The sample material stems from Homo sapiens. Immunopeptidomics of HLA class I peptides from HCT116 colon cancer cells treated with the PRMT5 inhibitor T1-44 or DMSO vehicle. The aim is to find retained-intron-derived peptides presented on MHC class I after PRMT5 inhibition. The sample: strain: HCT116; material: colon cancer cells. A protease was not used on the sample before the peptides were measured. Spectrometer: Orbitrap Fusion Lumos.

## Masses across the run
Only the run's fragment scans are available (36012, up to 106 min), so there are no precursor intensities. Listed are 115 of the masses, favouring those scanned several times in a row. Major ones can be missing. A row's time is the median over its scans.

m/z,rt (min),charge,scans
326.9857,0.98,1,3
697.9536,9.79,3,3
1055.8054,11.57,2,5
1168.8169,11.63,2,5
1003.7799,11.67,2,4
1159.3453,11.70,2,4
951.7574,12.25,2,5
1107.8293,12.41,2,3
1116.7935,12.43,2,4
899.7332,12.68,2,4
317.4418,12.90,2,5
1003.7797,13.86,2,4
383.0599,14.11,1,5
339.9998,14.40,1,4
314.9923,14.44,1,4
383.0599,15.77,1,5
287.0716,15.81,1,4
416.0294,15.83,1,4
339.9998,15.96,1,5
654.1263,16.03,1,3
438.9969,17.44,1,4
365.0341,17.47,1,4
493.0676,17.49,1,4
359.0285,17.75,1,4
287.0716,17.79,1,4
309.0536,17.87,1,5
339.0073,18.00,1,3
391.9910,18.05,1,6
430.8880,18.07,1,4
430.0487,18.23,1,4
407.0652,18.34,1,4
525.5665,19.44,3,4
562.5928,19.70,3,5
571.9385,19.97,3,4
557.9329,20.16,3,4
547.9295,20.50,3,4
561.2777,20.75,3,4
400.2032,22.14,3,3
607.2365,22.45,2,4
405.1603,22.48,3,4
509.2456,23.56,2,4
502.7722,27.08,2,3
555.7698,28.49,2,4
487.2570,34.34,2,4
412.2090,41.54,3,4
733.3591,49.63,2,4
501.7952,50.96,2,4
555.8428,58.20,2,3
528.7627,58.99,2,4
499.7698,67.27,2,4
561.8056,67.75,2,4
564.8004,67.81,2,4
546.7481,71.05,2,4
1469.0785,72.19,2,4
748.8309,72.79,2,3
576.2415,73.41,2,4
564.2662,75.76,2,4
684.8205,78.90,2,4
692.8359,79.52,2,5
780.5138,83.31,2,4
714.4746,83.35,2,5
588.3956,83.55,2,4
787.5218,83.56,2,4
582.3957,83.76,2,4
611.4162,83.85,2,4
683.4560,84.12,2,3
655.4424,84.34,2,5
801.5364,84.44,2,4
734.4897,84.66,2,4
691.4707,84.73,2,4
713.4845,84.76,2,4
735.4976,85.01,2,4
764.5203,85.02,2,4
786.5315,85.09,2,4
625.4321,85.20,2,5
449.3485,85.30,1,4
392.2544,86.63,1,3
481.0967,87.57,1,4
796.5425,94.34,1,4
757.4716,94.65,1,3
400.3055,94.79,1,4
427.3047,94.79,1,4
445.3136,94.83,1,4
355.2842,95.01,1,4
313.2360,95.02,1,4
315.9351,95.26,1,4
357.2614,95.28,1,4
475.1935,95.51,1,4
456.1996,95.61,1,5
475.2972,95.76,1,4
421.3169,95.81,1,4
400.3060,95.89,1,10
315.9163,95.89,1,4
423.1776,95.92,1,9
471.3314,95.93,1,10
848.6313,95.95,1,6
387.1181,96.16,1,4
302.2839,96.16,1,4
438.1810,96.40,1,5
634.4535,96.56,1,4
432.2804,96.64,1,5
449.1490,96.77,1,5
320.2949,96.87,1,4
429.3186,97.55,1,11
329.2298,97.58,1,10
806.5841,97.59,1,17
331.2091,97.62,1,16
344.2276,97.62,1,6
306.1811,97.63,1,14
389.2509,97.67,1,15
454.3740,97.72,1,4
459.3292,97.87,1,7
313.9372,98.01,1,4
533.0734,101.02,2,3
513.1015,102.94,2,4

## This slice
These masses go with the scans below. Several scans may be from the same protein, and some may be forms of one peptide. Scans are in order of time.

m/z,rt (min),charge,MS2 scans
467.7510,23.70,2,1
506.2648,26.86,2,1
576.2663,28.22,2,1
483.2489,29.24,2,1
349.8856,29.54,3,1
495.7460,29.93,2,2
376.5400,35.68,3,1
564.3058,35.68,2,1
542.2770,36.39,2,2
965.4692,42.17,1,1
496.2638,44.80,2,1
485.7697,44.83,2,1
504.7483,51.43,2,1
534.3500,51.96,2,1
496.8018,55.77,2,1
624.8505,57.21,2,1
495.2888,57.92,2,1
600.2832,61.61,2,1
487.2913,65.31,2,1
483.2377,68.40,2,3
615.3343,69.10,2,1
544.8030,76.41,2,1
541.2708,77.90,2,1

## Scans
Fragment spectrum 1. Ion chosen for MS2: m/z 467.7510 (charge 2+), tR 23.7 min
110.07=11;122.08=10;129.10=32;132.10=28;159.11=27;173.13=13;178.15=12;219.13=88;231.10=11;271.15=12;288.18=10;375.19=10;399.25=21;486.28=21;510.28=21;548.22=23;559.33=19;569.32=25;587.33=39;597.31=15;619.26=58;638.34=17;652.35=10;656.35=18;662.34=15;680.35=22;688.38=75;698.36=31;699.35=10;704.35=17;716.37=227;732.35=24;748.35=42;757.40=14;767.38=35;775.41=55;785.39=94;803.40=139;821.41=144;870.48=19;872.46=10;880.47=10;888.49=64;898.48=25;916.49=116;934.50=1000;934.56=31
Fragment ions:
m/z 132.10: y1
m/z 219.13: y2
m/z 271.15: b2
m/z 399.25: b3
m/z 486.28: b4
m/z 587.33: b5
m/z 716.37: b6
m/z 803.40: b7
m/z 569.32: b5-H2O
m/z 698.36: b6-H2O
m/z 699.35: b6-NH3
m/z 785.39: b7-H2O
m/z 559.33: a5
m/z 688.38: a6
m/z 775.41: a7
m/z 934.50: p
Peptide call: RNKSTESL
Match confidence: 0.99

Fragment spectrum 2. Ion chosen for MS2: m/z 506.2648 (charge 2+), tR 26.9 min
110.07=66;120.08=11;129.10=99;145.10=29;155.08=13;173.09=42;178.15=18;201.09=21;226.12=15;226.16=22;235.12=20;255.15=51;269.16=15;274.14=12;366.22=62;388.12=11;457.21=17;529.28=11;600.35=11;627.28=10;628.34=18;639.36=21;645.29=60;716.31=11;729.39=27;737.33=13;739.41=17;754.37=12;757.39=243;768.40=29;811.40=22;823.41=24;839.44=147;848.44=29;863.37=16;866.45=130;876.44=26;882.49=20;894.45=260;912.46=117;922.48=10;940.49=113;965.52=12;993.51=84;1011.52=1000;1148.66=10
Fragment ions:
m/z 255.15: y2
m/z 639.36: y5
m/z 768.40: y6
m/z 839.44: y7
m/z 940.49: y8
m/z 173.09: b2
m/z 529.28: b5
m/z 628.34: b6
m/z 757.39: b7
m/z 894.45: b8
m/z 922.48: y8-H2O
m/z 155.08: b2-H2O
m/z 226.12: b3-H2O
m/z 876.44: b8-H2O
m/z 145.10: a2
m/z 600.35: a6
m/z 729.39: a7
m/z 866.45: a8
m/z 1011.52: p
m/z 110.07: imm. H
Peptide call: ATAERVEHV
Match confidence: 0.99

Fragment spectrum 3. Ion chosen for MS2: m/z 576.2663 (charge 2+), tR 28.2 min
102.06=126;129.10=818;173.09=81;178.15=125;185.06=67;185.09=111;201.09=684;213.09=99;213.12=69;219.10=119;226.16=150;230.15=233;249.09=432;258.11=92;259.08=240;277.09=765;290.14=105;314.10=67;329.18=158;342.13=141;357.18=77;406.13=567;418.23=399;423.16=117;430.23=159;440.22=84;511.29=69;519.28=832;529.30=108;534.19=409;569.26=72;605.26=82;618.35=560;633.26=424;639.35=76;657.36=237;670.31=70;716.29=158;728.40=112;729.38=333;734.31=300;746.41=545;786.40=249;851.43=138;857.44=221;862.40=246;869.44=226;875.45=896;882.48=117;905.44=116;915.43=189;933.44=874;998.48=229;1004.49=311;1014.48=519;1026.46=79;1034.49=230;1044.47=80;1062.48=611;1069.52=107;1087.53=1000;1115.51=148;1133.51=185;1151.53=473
Fragment ions:
m/z 219.10: y2
m/z 290.14: y3
m/z 418.23: y4
m/z 519.28: y5
m/z 618.35: y6
m/z 746.41: y7
m/z 875.45: y8
m/z 1004.49: y9
m/z 277.09: b2
m/z 406.13: b3
m/z 534.19: b4
m/z 633.26: b5
m/z 734.31: b6
m/z 862.40: b7
m/z 933.44: b8
m/z 1062.48: b9
m/z 201.09: y2-H2O
m/z 728.40: y7-H2O
m/z 729.38: y7-NH3
m/z 857.44: y8-H2O
m/z 213.09: b2-CH4SO
m/z 259.08: b2-H2O
m/z 342.13: b3-CH4SO
m/z 569.26: b5-CH4SO
m/z 670.31: b6-CH4SO
m/z 716.29: b6-H2O
m/z 869.44: b8-CH4SO
m/z 915.43: b8-H2O
m/z 998.48: b9-CH4SO
m/z 1044.47: b9-H2O
m/z 249.09: a2
m/z 605.26: a5
m/z 905.44: a8
m/z 1034.49: a9
m/z 1151.53: p
m/z 230.15: int TK
m/z 258.11: int EQ
m/z 329.18: int QVT
m/z 357.18: int EQV
m/z 430.23: int TKAE
m/z 102.06: imm. E
Peptide call: M[+15.9949]EEQVTKAEA
Match confidence: 0.99

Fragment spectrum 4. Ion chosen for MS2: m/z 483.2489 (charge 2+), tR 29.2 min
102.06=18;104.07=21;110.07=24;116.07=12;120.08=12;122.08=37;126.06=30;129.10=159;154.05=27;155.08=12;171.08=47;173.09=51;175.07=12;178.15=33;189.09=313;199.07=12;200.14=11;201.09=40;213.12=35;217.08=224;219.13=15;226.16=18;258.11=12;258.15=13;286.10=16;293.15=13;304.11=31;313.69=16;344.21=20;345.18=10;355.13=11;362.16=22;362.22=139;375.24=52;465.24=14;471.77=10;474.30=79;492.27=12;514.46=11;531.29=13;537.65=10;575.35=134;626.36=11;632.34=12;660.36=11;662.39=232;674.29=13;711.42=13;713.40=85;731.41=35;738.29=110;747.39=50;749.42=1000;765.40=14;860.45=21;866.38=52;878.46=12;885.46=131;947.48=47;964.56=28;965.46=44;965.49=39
Fragment ions:
m/z 219.13: y2
m/z 375.24: y3
m/z 474.30: y4
m/z 575.35: y5
m/z 662.39: y6
m/z 749.42: y7
m/z 878.46: y8
m/z 217.08: b2
m/z 304.11: b3
m/z 731.41: y7-H2O
m/z 860.45: y8-H2O
m/z 199.07: b2-H2O
m/z 286.10: b3-H2O
m/z 189.09: a2
m/z 965.49: p
m/z 175.07: int SS
m/z 102.06: imm. E
Peptide call: SESSTVRTV
Match confidence: 0.98

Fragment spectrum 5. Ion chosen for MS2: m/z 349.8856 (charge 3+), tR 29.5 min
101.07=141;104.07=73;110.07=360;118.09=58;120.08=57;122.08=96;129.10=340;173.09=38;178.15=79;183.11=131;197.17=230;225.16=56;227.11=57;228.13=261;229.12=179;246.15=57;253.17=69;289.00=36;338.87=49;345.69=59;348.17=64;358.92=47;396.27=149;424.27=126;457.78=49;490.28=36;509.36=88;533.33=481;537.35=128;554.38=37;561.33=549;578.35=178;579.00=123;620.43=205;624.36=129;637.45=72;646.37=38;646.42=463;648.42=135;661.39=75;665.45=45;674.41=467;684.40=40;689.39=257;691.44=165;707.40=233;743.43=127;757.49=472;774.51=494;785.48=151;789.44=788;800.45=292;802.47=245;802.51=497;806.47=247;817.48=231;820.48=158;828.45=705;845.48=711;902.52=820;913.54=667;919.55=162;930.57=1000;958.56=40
Fragment ions:
m/z 118.09: y1
m/z 246.15: y2
m/z 806.47: y7
m/z 919.55: y8
m/z 665.45: b6
m/z 802.51: b7
m/z 930.57: b8
m/z 228.13: y2-H2O
m/z 229.12: y2-NH3
m/z 789.44: y7-NH3
m/z 902.52: y8-NH3
m/z 225.16: b2-NH3
m/z 648.42: b6-NH3
m/z 785.48: b7-NH3
m/z 913.54: b8-NH3
m/z 637.45: a6
m/z 774.51: a7
m/z 424.27: int LPRG
m/z 561.33: int PRGIH
m/z 689.39: int PRGIHQ
m/z 101.07: imm. Q
m/z 110.07: imm. H
Peptide call: KLPRGIHQV
Match confidence: 0.99

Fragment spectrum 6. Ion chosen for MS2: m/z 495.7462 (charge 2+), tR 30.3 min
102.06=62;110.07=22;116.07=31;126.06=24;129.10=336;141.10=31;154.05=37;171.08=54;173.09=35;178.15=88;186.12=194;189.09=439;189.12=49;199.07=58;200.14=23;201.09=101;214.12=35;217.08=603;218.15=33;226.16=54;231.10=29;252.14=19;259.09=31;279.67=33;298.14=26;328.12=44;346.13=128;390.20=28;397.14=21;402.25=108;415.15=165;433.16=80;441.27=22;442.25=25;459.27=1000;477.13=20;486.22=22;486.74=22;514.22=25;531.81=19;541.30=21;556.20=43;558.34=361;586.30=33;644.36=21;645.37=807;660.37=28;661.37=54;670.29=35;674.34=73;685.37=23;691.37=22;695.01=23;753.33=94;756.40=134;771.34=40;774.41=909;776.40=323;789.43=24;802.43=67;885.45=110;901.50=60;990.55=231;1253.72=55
Fragment ions:
m/z 189.12: y2
m/z 402.25: y4
m/z 459.27: y5
m/z 558.34: y6
m/z 279.67: y6++
m/z 645.37: y7
m/z 774.41: y8
m/z 217.08: b2
m/z 346.13: b3
m/z 433.16: b4
m/z 756.40: y8-H2O
m/z 885.45: y9-H2O
m/z 199.07: b2-H2O
m/z 328.12: b3-H2O
m/z 415.15: b4-H2O
m/z 514.22: b5-H2O
m/z 189.09: a2
m/z 486.74: p-H2O++
m/z 214.12: int VGG
m/z 231.10: int EE-CO
m/z 259.09: int EE
m/z 102.06: imm. E
Peptide call: SEESVGGRVA
Match confidence: 0.99

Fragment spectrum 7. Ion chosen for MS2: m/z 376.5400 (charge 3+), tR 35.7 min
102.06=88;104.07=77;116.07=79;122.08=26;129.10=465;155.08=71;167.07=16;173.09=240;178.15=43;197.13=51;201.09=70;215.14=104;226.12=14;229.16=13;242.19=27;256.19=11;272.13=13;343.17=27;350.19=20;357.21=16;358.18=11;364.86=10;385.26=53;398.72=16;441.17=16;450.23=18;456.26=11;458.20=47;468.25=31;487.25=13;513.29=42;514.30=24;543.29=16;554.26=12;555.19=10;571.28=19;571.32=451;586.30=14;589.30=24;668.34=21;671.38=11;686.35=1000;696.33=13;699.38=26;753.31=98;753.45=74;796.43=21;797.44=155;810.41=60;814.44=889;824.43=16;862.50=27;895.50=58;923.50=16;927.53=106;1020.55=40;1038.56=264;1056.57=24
Fragment ions:
m/z 116.07: y1
m/z 229.16: y2
m/z 385.26: y3
m/z 514.30: y4
m/z 571.32: y5
m/z 686.35: y6
m/z 814.44: y7
m/z 927.53: y8
m/z 1056.57: y9
m/z 201.09: b2
m/z 450.23: b8++
m/z 668.34: y6-H2O
m/z 796.43: y7-H2O
m/z 398.72: y7-H2O++
m/z 1038.56: y9-H2O
m/z 173.09: a2
m/z 242.19: int IK
m/z 343.17: int GER
m/z 357.21: int IKD
m/z 456.26: int GERL
m/z 458.20: int DGER
m/z 102.06: imm. E
Peptide call: AEIKDGERLP
Match confidence: 0.99

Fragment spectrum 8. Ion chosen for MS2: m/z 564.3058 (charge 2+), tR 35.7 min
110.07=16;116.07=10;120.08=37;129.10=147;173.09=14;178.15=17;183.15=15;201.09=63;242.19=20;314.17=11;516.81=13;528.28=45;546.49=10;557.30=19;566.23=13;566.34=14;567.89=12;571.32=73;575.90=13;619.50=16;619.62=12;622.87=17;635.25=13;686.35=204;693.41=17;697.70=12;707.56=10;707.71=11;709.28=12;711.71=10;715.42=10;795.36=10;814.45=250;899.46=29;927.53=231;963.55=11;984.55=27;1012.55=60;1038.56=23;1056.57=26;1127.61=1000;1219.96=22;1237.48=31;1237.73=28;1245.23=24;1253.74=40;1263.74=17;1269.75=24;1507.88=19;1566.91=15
Same neutral mass as scan 7, at another charge and at about the same time. Shared peaks include scan 7's b2, y1, y5, y6, y7, y8 and y9.
Fragment ions:
m/z 116.07: y1
m/z 571.32: y5
m/z 686.35: y6
m/z 814.45: y7
m/z 927.53: y8
m/z 1056.57: y9
m/z 201.09: b2
m/z 314.17: b3
m/z 557.30: b5
m/z 899.46: b8
m/z 1012.55: b9
m/z 1038.56: y9-H2O
m/z 173.09: a2
m/z 984.55: a9
m/z 1127.61: p
Peptide call: AEIKDGERLP
Match confidence: 0.99

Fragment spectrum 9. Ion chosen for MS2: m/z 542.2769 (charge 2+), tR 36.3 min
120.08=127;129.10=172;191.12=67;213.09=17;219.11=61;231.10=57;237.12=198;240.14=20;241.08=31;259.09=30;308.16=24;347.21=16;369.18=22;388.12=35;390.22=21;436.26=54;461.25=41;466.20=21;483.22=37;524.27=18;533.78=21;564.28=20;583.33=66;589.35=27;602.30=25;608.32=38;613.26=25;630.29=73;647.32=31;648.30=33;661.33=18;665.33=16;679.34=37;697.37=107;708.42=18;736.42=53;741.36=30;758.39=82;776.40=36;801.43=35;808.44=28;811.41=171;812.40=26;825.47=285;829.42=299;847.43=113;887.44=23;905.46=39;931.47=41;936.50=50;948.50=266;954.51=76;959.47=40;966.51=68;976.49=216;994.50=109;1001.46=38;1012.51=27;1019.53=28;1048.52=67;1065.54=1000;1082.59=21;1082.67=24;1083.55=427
Fragment ions:
m/z 237.12: y2
m/z 308.16: y3
m/z 436.26: y4
m/z 583.33: y5
m/z 697.37: y6
m/z 825.47: y7
m/z 954.51: y8
m/z 259.09: b2
m/z 648.30: b5
m/z 776.40: b6
m/z 847.43: b7
m/z 994.50: b8
m/z 219.11: y2-H2O
m/z 808.44: y7-NH3
m/z 936.50: y8-H2O
m/z 241.08: b2-H2O
m/z 369.18: b3-H2O
m/z 483.22: b4-H2O
m/z 630.29: b5-H2O
m/z 758.39: b6-H2O
m/z 829.42: b7-H2O
m/z 976.49: b8-H2O
m/z 231.10: a2
m/z 966.51: a8
m/z 1083.55: p
m/z 347.21: int FKA
m/z 390.22: int KNF
m/z 461.25: int NFKA
m/z 120.08: imm. F
Peptide call: EEKNFKAFA
Match confidence: 0.99

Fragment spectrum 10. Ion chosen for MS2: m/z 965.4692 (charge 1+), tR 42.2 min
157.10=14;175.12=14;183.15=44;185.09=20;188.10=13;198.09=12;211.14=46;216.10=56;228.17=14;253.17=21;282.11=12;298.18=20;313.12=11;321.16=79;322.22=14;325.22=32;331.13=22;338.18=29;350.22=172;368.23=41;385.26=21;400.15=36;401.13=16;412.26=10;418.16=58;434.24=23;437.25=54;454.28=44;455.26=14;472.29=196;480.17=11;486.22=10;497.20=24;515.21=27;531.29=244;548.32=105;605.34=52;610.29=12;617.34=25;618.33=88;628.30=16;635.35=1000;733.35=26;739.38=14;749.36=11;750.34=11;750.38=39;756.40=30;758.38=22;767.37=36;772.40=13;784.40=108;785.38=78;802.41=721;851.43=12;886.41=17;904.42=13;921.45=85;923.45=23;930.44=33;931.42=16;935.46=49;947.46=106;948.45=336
Fragment ions:
m/z 338.18: y2
m/z 548.32: y4
m/z 635.35: y5
m/z 750.38: y6
m/z 851.43: y7
m/z 216.10: b2
m/z 331.13: b3
m/z 418.16: b4
m/z 515.21: b5
m/z 628.30: b6
m/z 784.40: b7
m/z 531.29: y4-NH3
m/z 617.34: y5-H2O
m/z 618.33: y5-NH3
m/z 733.35: y6-NH3
m/z 400.15: b4-H2O
m/z 401.13: b4-NH3
m/z 497.20: b5-H2O
m/z 610.29: b6-H2O
m/z 767.37: b7-NH3
m/z 188.10: a2
m/z 756.40: a7
m/z 947.46: p-H2O
m/z 948.45: p-NH3
m/z 157.10: int SP-CO
m/z 183.15: int PL-CO
m/z 185.09: int SP
m/z 211.14: int PL
m/z 298.18: int SPL
m/z 454.28: int SPLR
Peptide call: NTDSPLRY
Match confidence: 0.99

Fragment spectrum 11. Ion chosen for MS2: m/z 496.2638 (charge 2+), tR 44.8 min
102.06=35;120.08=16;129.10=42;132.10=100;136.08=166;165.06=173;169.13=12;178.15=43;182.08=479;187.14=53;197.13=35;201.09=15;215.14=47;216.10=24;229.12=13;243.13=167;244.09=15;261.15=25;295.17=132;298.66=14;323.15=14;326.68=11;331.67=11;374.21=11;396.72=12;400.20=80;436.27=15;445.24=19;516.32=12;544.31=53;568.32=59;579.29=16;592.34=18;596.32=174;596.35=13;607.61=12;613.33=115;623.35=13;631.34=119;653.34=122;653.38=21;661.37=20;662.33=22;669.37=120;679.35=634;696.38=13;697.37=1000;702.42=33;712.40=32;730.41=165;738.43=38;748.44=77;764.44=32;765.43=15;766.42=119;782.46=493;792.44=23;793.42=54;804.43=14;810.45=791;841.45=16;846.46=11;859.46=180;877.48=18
Fragment ions:
m/z 182.08: y1
m/z 295.17: y2
m/z 592.34: y5
m/z 748.44: y6
m/z 877.48: y7
m/z 244.09: b2
m/z 400.20: b3
m/z 596.32: b5
m/z 298.66: b5++
m/z 697.37: b6
m/z 810.45: b7
m/z 579.29: b5-NH3
m/z 679.35: b6-H2O
m/z 792.44: b7-H2O
m/z 793.42: b7-NH3
m/z 396.72: b7-H2O++
m/z 216.10: a2
m/z 568.32: a5
m/z 669.37: a6
m/z 782.46: a7
m/z 169.13: int PV-CO
m/z 187.14: int TL-CO
m/z 197.13: int PV
m/z 215.14: int TL
m/z 102.06: imm. E
m/z 136.08: imm. Y
Peptide call: NERPVTLY
Match confidence: 0.99

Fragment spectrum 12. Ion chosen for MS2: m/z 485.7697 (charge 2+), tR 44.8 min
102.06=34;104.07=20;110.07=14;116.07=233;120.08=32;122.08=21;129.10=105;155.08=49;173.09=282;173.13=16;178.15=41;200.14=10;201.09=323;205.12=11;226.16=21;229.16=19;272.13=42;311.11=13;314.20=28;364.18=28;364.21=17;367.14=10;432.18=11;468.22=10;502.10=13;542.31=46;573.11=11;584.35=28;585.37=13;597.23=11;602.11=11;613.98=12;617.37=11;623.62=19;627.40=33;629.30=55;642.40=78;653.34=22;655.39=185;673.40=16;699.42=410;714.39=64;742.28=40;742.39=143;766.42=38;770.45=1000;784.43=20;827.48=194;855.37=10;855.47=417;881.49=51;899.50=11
Fragment ions:
m/z 116.07: y1
m/z 229.16: y2
m/z 585.37: y5
m/z 642.40: y6
m/z 699.42: y7
m/z 770.45: y8
m/z 899.50: y9
m/z 201.09: b2
m/z 272.13: b3
m/z 629.30: b7
m/z 742.39: b8
m/z 855.47: b9
m/z 881.49: y9-H2O
m/z 173.09: a2
m/z 714.39: a8
m/z 827.48: a9
m/z 102.06: imm. E
Peptide call: AEAGGSRLLP
Match confidence: 0.99

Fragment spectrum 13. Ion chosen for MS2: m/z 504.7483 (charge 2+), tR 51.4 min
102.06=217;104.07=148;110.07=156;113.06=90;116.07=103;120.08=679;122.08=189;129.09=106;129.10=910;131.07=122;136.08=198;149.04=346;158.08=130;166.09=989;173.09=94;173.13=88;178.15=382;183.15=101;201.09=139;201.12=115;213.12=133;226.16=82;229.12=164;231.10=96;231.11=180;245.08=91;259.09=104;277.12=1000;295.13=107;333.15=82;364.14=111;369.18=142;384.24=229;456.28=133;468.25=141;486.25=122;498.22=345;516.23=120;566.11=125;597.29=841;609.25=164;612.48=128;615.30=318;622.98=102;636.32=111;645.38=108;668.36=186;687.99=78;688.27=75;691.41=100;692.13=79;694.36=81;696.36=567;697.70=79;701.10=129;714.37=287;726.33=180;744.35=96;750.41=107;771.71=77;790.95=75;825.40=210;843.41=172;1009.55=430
Fragment ions:
m/z 166.09: y1
m/z 295.13: y2
m/z 750.41: y6
m/z 259.09: b2
m/z 516.23: b4
m/z 615.30: b5
m/z 714.37: b6
m/z 843.41: b7
m/z 277.12: y2-H2O
m/z 369.18: b3-H2O
m/z 498.22: b4-H2O
m/z 597.29: b5-H2O
m/z 696.36: b6-H2O
m/z 825.40: b7-H2O
m/z 102.06: a1
m/z 231.10: a2
m/z 201.12: int EV-CO
m/z 229.12: int EV
m/z 456.28: int KEVV
m/z 120.08: imm. F
Peptide call: EEKEVVEF
Match confidence: 0.99

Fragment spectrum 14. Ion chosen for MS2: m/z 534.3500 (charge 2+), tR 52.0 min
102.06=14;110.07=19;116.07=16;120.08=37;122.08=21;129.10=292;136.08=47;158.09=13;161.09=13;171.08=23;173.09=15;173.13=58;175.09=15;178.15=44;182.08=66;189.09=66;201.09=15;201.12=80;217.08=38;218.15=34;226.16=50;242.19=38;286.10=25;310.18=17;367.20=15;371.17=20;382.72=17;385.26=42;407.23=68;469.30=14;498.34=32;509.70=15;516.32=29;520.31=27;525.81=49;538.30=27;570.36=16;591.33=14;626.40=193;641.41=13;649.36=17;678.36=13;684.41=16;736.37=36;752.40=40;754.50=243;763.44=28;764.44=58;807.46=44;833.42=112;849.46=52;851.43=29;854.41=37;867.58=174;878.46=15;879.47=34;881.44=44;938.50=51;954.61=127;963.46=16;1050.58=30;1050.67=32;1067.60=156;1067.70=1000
Fragment ions:
m/z 385.26: y3
m/z 498.34: y4
m/z 626.40: y5
m/z 754.50: y6
m/z 867.58: y7
m/z 201.12: b2
m/z 570.36: b5
m/z 173.13: a2
m/z 1067.70: p
Peptide call: SLIKQIPRI
Match confidence: 0.95

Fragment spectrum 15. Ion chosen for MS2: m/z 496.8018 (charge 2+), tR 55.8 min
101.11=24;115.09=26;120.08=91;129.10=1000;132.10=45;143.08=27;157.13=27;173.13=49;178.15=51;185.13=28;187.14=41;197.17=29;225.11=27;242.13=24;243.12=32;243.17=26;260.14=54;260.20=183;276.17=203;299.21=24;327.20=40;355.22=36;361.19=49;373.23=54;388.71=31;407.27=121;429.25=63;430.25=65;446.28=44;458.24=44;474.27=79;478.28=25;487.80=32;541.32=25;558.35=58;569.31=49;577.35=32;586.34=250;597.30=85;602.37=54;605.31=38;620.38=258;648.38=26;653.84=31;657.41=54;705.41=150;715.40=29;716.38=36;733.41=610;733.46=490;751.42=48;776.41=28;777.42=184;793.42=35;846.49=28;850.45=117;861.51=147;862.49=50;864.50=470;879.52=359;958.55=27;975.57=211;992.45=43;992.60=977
Fragment ions:
m/z 132.10: y1
m/z 260.20: y2
m/z 407.27: y3
m/z 620.38: y6
m/z 733.46: y7
m/z 864.50: y8
m/z 260.14: b2
m/z 373.23: b3
m/z 430.25: b4
m/z 586.34: b6
m/z 733.41: b7
m/z 861.51: b8
m/z 243.17: y2-NH3
m/z 242.13: b2-H2O
m/z 243.12: b2-NH3
m/z 355.22: b3-H2O
m/z 569.31: b6-NH3
m/z 715.40: b7-H2O
m/z 716.38: b7-NH3
m/z 101.11: a1
m/z 558.35: a6
m/z 705.41: a7
m/z 487.80: p-H2O++
m/z 992.60: p
m/z 276.17: int FK
m/z 327.20: int LGGV
m/z 361.19: int GGVF
m/z 120.08: imm. F
Peptide call: KMLGGVFKI
Match confidence: 0.99

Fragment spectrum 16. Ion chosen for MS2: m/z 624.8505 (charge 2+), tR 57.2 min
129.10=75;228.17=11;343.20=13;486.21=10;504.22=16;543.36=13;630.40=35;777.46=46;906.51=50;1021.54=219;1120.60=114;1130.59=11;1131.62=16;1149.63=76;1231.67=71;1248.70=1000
Fragment ions:
m/z 543.36: y5
m/z 630.40: y6
m/z 777.46: y7
m/z 906.51: y8
m/z 1021.54: y9
m/z 1120.60: y10
m/z 228.17: b2
m/z 343.20: b3
m/z 1131.62: b10
m/z 1248.70: p
Peptide call: KVDEFSGVLRV
Match confidence: 0.99

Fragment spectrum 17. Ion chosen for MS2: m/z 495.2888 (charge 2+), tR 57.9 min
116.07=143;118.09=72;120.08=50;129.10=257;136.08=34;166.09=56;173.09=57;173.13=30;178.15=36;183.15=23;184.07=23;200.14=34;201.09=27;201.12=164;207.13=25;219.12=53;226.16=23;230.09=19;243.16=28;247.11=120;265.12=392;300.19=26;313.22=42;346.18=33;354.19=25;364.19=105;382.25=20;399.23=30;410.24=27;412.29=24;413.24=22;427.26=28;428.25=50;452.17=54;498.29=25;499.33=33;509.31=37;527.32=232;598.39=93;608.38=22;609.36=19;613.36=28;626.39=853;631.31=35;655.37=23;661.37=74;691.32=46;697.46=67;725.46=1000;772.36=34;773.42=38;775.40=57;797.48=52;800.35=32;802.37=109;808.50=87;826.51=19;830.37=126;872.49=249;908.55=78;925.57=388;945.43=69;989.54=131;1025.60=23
Fragment ions:
m/z 118.09: y1
m/z 265.12: y2
m/z 364.19: y3
m/z 200.14: b2
m/z 313.22: b3
m/z 428.25: b4
m/z 527.32: b5
m/z 626.39: b6
m/z 725.46: b7
m/z 872.49: b8
m/z 201.12: y2-CH4SO
m/z 247.11: y2-H2O
m/z 300.19: y3-CH4SO
m/z 346.18: y3-H2O
m/z 613.36: y6-CH4SO
m/z 797.48: y8-CH4SO
m/z 410.24: b4-H2O
m/z 509.31: b5-H2O
m/z 608.38: b6-H2O
m/z 609.36: b6-NH3
m/z 808.50: b8-CH4SO
m/z 499.33: a5
m/z 598.39: a6
m/z 697.46: a7
m/z 399.23: int AIDV
m/z 413.24: int DVVV
m/z 427.26: int IDVV
Peptide call: KAIDVVVM[+15.9949]V
Match confidence: 0.99

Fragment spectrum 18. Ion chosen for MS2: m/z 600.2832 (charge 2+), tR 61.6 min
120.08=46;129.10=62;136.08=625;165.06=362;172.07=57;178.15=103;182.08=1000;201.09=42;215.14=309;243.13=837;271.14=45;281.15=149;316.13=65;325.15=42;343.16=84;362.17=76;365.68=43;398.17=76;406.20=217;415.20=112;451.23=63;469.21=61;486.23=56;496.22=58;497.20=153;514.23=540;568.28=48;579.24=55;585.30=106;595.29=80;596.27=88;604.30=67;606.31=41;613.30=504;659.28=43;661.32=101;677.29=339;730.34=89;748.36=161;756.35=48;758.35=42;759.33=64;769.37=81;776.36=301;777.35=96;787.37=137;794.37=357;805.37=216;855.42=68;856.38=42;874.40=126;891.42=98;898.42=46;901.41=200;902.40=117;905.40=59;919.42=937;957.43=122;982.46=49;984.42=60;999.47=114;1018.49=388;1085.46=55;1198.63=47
Fragment ions:
m/z 182.08: y1
m/z 281.15: y2
m/z 596.27: y6
m/z 794.37: y8
m/z 957.43: y9
m/z 243.13: b2
m/z 406.20: b3
m/z 604.30: b5
m/z 661.32: b6
m/z 748.36: b7
m/z 805.37: b8
m/z 919.42: b9
m/z 1018.49: b10
m/z 579.24: y6-NH3
m/z 776.36: y8-H2O
m/z 777.35: y8-NH3
m/z 730.34: b7-H2O
m/z 787.37: b8-H2O
m/z 901.41: b9-H2O
m/z 902.40: b9-NH3
m/z 215.14: a2
m/z 891.42: a9
m/z 172.07: int GN
m/z 271.14: int GNV
m/z 316.13: int GSGN
m/z 343.16: int PTGS
m/z 362.17: int YPT
m/z 514.23: int PTGSGN
m/z 136.08: imm. Y
Peptide call: IEYPTGSGNVY
Match confidence: 0.99

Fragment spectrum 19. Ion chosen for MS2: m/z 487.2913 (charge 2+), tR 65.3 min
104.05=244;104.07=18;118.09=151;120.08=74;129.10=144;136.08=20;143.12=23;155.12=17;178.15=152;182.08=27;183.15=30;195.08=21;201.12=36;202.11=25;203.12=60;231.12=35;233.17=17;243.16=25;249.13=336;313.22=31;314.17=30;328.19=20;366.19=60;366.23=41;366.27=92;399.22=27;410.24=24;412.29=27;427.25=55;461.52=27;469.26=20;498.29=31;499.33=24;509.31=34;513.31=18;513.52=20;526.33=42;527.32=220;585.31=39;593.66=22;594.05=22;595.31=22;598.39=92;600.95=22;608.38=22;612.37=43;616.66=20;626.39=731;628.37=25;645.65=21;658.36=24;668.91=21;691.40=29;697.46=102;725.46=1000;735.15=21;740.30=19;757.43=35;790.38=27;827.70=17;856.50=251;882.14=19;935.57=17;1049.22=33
Relative to scan 17, the neutral mass is about 16.00 Da lighter. The peaks in common include that scan's b3, b5, b6, b7 and y1. Moved by the same mass: scan 17's b8 to 856.50, y2 to 249.13.
Fragment ions:
m/z 118.09: y1
m/z 249.13: y2
m/z 313.22: b3
m/z 527.32: b5
m/z 626.39: b6
m/z 725.46: b7
m/z 856.50: b8
m/z 231.12: y2-H2O
m/z 410.24: b4-H2O
m/z 509.31: b5-H2O
m/z 608.38: b6-H2O
m/z 499.33: a5
m/z 598.39: a6
m/z 697.46: a7
m/z 314.17: int DVV
m/z 328.19: int IDV
m/z 399.22: int AIDV
m/z 104.05: imm. M
Peptide call: KAIDVVVMV
Match confidence: 0.99

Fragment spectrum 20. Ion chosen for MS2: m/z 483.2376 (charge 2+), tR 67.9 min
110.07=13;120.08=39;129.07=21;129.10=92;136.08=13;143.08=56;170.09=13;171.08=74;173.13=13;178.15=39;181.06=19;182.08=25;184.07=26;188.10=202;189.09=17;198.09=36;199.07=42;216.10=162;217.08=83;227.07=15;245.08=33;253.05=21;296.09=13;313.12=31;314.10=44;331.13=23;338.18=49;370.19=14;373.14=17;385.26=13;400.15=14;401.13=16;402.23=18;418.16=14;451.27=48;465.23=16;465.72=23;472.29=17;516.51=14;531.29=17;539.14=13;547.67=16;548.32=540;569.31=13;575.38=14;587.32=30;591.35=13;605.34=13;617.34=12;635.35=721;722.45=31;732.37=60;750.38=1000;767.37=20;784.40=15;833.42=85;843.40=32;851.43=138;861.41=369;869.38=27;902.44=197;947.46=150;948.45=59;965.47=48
The same neutral mass as scan 10, in a different charge state, but 26 min later. Recurring here: that scan's b3, b4, b7, y2, y4, y5, y6 and y7.
Fragment ions:
m/z 182.08: y1
m/z 338.18: y2
m/z 451.27: y3
m/z 548.32: y4
m/z 635.35: y5
m/z 750.38: y6
m/z 851.43: y7
m/z 216.10: b2
m/z 331.13: b3
m/z 418.16: b4
m/z 784.40: b7
m/z 531.29: y4-NH3
m/z 617.34: y5-H2O
m/z 732.37: y6-H2O
m/z 833.42: y7-H2O
m/z 198.09: b2-H2O
m/z 199.07: b2-NH3
m/z 313.12: b3-H2O
m/z 314.10: b3-NH3
m/z 400.15: b4-H2O
m/z 401.13: b4-NH3
m/z 767.37: b7-NH3
m/z 188.10: a2
m/z 965.47: p
m/z 189.09: int TD-CO
m/z 217.08: int TD
m/z 136.08: imm. Y
Peptide call: NTDSPLRY
Match confidence: 0.99

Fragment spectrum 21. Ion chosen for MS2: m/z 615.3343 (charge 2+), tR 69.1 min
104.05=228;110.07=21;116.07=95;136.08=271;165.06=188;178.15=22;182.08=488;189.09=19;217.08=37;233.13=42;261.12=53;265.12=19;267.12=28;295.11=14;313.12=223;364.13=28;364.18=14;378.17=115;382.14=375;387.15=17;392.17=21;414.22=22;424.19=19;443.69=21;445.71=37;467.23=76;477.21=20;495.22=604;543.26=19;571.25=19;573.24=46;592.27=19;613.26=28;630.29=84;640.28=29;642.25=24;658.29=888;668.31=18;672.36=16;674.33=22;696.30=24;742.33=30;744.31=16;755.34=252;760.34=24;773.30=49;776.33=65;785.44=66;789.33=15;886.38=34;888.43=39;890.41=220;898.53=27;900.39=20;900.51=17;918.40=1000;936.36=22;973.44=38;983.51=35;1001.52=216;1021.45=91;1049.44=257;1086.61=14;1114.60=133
Fragment ions:
m/z 116.07: y1
m/z 900.51: y8
m/z 217.08: b2
m/z 760.34: b7
m/z 888.43: b8
m/z 1001.52: b9
m/z 1114.60: b10
m/z 742.33: b7-H2O
m/z 983.51: b9-H2O
m/z 189.09: a2
m/z 1086.61: a10
Peptide call: SEIDESVKLIP
Match confidence: 0.90
Likely also present: DEHIYPYMY [z=2] - y1 182.08, y2 313.12, b3 382.14, b4 495.22, y4 573.24, b5 658.29, b6 755.34, b7 918.40, b8 1049.44

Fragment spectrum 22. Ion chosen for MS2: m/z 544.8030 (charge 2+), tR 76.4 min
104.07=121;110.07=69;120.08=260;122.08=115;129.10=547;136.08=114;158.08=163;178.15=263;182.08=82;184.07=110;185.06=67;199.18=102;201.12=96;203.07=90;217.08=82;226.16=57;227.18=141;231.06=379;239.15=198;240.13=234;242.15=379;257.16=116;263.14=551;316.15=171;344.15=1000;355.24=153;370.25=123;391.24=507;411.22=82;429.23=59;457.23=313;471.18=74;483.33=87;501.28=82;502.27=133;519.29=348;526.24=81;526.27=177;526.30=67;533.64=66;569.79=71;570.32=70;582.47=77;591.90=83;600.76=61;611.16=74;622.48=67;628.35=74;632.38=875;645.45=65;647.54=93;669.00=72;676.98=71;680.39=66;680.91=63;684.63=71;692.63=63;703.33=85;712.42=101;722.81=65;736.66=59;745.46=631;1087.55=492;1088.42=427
Fragment ions:
m/z 263.14: y2
m/z 391.24: y3
m/z 519.29: y4
m/z 632.38: y5
m/z 745.46: y6
m/z 231.06: b2
m/z 344.15: b3
m/z 457.23: b4
m/z 570.32: b5
m/z 501.28: y4-H2O
m/z 502.27: y4-NH3
m/z 203.07: a2
m/z 316.15: a3
m/z 429.23: a4
m/z 199.18: int LL-CO
m/z 226.16: int KP
m/z 227.18: int LL
m/z 242.15: int LQ
m/z 257.16: int QK
m/z 355.24: int LLQ
m/z 370.25: int LQK
m/z 483.33: int LLQK
m/z 120.08: imm. F
Peptide call: DDLLLQKPF
Match confidence: 0.99

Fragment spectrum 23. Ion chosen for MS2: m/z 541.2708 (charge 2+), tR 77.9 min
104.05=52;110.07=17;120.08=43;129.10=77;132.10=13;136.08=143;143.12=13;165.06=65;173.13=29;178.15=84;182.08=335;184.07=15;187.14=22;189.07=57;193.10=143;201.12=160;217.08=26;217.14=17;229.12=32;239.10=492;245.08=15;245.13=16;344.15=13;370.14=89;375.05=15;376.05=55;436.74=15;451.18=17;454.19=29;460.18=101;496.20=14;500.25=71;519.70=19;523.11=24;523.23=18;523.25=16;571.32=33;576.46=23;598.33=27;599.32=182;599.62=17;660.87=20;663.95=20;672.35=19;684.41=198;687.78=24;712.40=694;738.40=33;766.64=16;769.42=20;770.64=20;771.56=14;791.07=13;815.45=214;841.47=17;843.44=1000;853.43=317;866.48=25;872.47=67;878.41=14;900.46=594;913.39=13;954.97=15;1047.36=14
Fragment ions:
m/z 182.08: y1
m/z 239.10: y2
m/z 370.14: y3
m/z 738.40: y6
m/z 853.43: y7
m/z 229.12: b2
m/z 344.15: b3
m/z 500.25: b4
m/z 599.32: b5
m/z 712.40: b6
m/z 843.44: b7
m/z 900.46: b8
m/z 201.12: a2
m/z 571.32: a5
m/z 684.41: a6
m/z 815.45: a7
m/z 872.47: a8
m/z 189.07: int MG
m/z 217.14: int LM-CO
m/z 245.13: int LM
m/z 104.05: imm. M
m/z 136.08: imm. Y
Peptide call: DLDRVLMGY
Match confidence: 0.99

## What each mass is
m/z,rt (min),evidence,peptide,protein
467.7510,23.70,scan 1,RNKSTESL,RPL13
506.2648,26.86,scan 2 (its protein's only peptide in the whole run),ATAERVEHV,ARHGAP4 (rests on one peptide)
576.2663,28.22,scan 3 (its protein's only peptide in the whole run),M[+15.9949]EEQVTKAEA,BLOC1S4 (rests on one peptide)
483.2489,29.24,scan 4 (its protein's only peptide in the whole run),SESSTVRTV,NHLRC2 (rests on one peptide)
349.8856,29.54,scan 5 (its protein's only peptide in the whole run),KLPRGIHQV,TMEM94 (rests on one peptide)
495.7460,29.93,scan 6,SEESVGGRVA,LIMA1
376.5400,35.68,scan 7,AEIKDGERLP,COPB2
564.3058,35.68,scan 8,AEIKDGERLP,COPB2
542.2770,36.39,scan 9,EEKNFKAFA,RPL13
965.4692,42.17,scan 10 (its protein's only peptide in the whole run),NTDSPLRY,RPSA2 (or a close relative) (rests on one peptide)
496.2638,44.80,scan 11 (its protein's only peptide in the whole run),NERPVTLY,YEATS4 (rests on one peptide)
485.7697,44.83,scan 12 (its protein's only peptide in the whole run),AEAGGSRLLP,MCM3AP (rests on one peptide)
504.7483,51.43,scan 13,EEKEVVEF,EVPL
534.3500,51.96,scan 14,SLIKQIPRI,RPL10A
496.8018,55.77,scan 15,KMLGGVFKI,YTHDC1
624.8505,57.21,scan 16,KVDEFSGVLRV,SACS
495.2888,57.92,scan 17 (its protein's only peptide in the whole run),KAIDVVVM[+15.9949]V,TRAF3IP1 (rests on one peptide)
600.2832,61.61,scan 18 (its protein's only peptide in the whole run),IEYPTGSGNVY,IRF2BPL (rests on one peptide)
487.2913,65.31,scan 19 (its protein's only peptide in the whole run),KAIDVVVMV,TRAF3IP1 (rests on one peptide)
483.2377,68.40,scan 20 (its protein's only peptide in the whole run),NTDSPLRY,RPSA2 (or a close relative) (rests on one peptide)
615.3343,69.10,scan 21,SEIDESVKLIP,NISCH
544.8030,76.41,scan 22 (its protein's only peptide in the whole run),DDLLLQKPF,FRA10AC1 (rests on one peptide)
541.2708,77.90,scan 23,DLDRVLMGY,NISCH

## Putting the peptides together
- Scans 1 and 9: 2 peptides of Large ribosomal subunit protein eL13 (RPL13, P26373). These scans cover residues 103-110 and 172-180 of its 211 residues.
- Scans 21 and 23: 2 peptides of Nischarin (NISCH, Q9Y2I1). These scans cover residues 300-310 and 1415-1423 of its 1504 residues.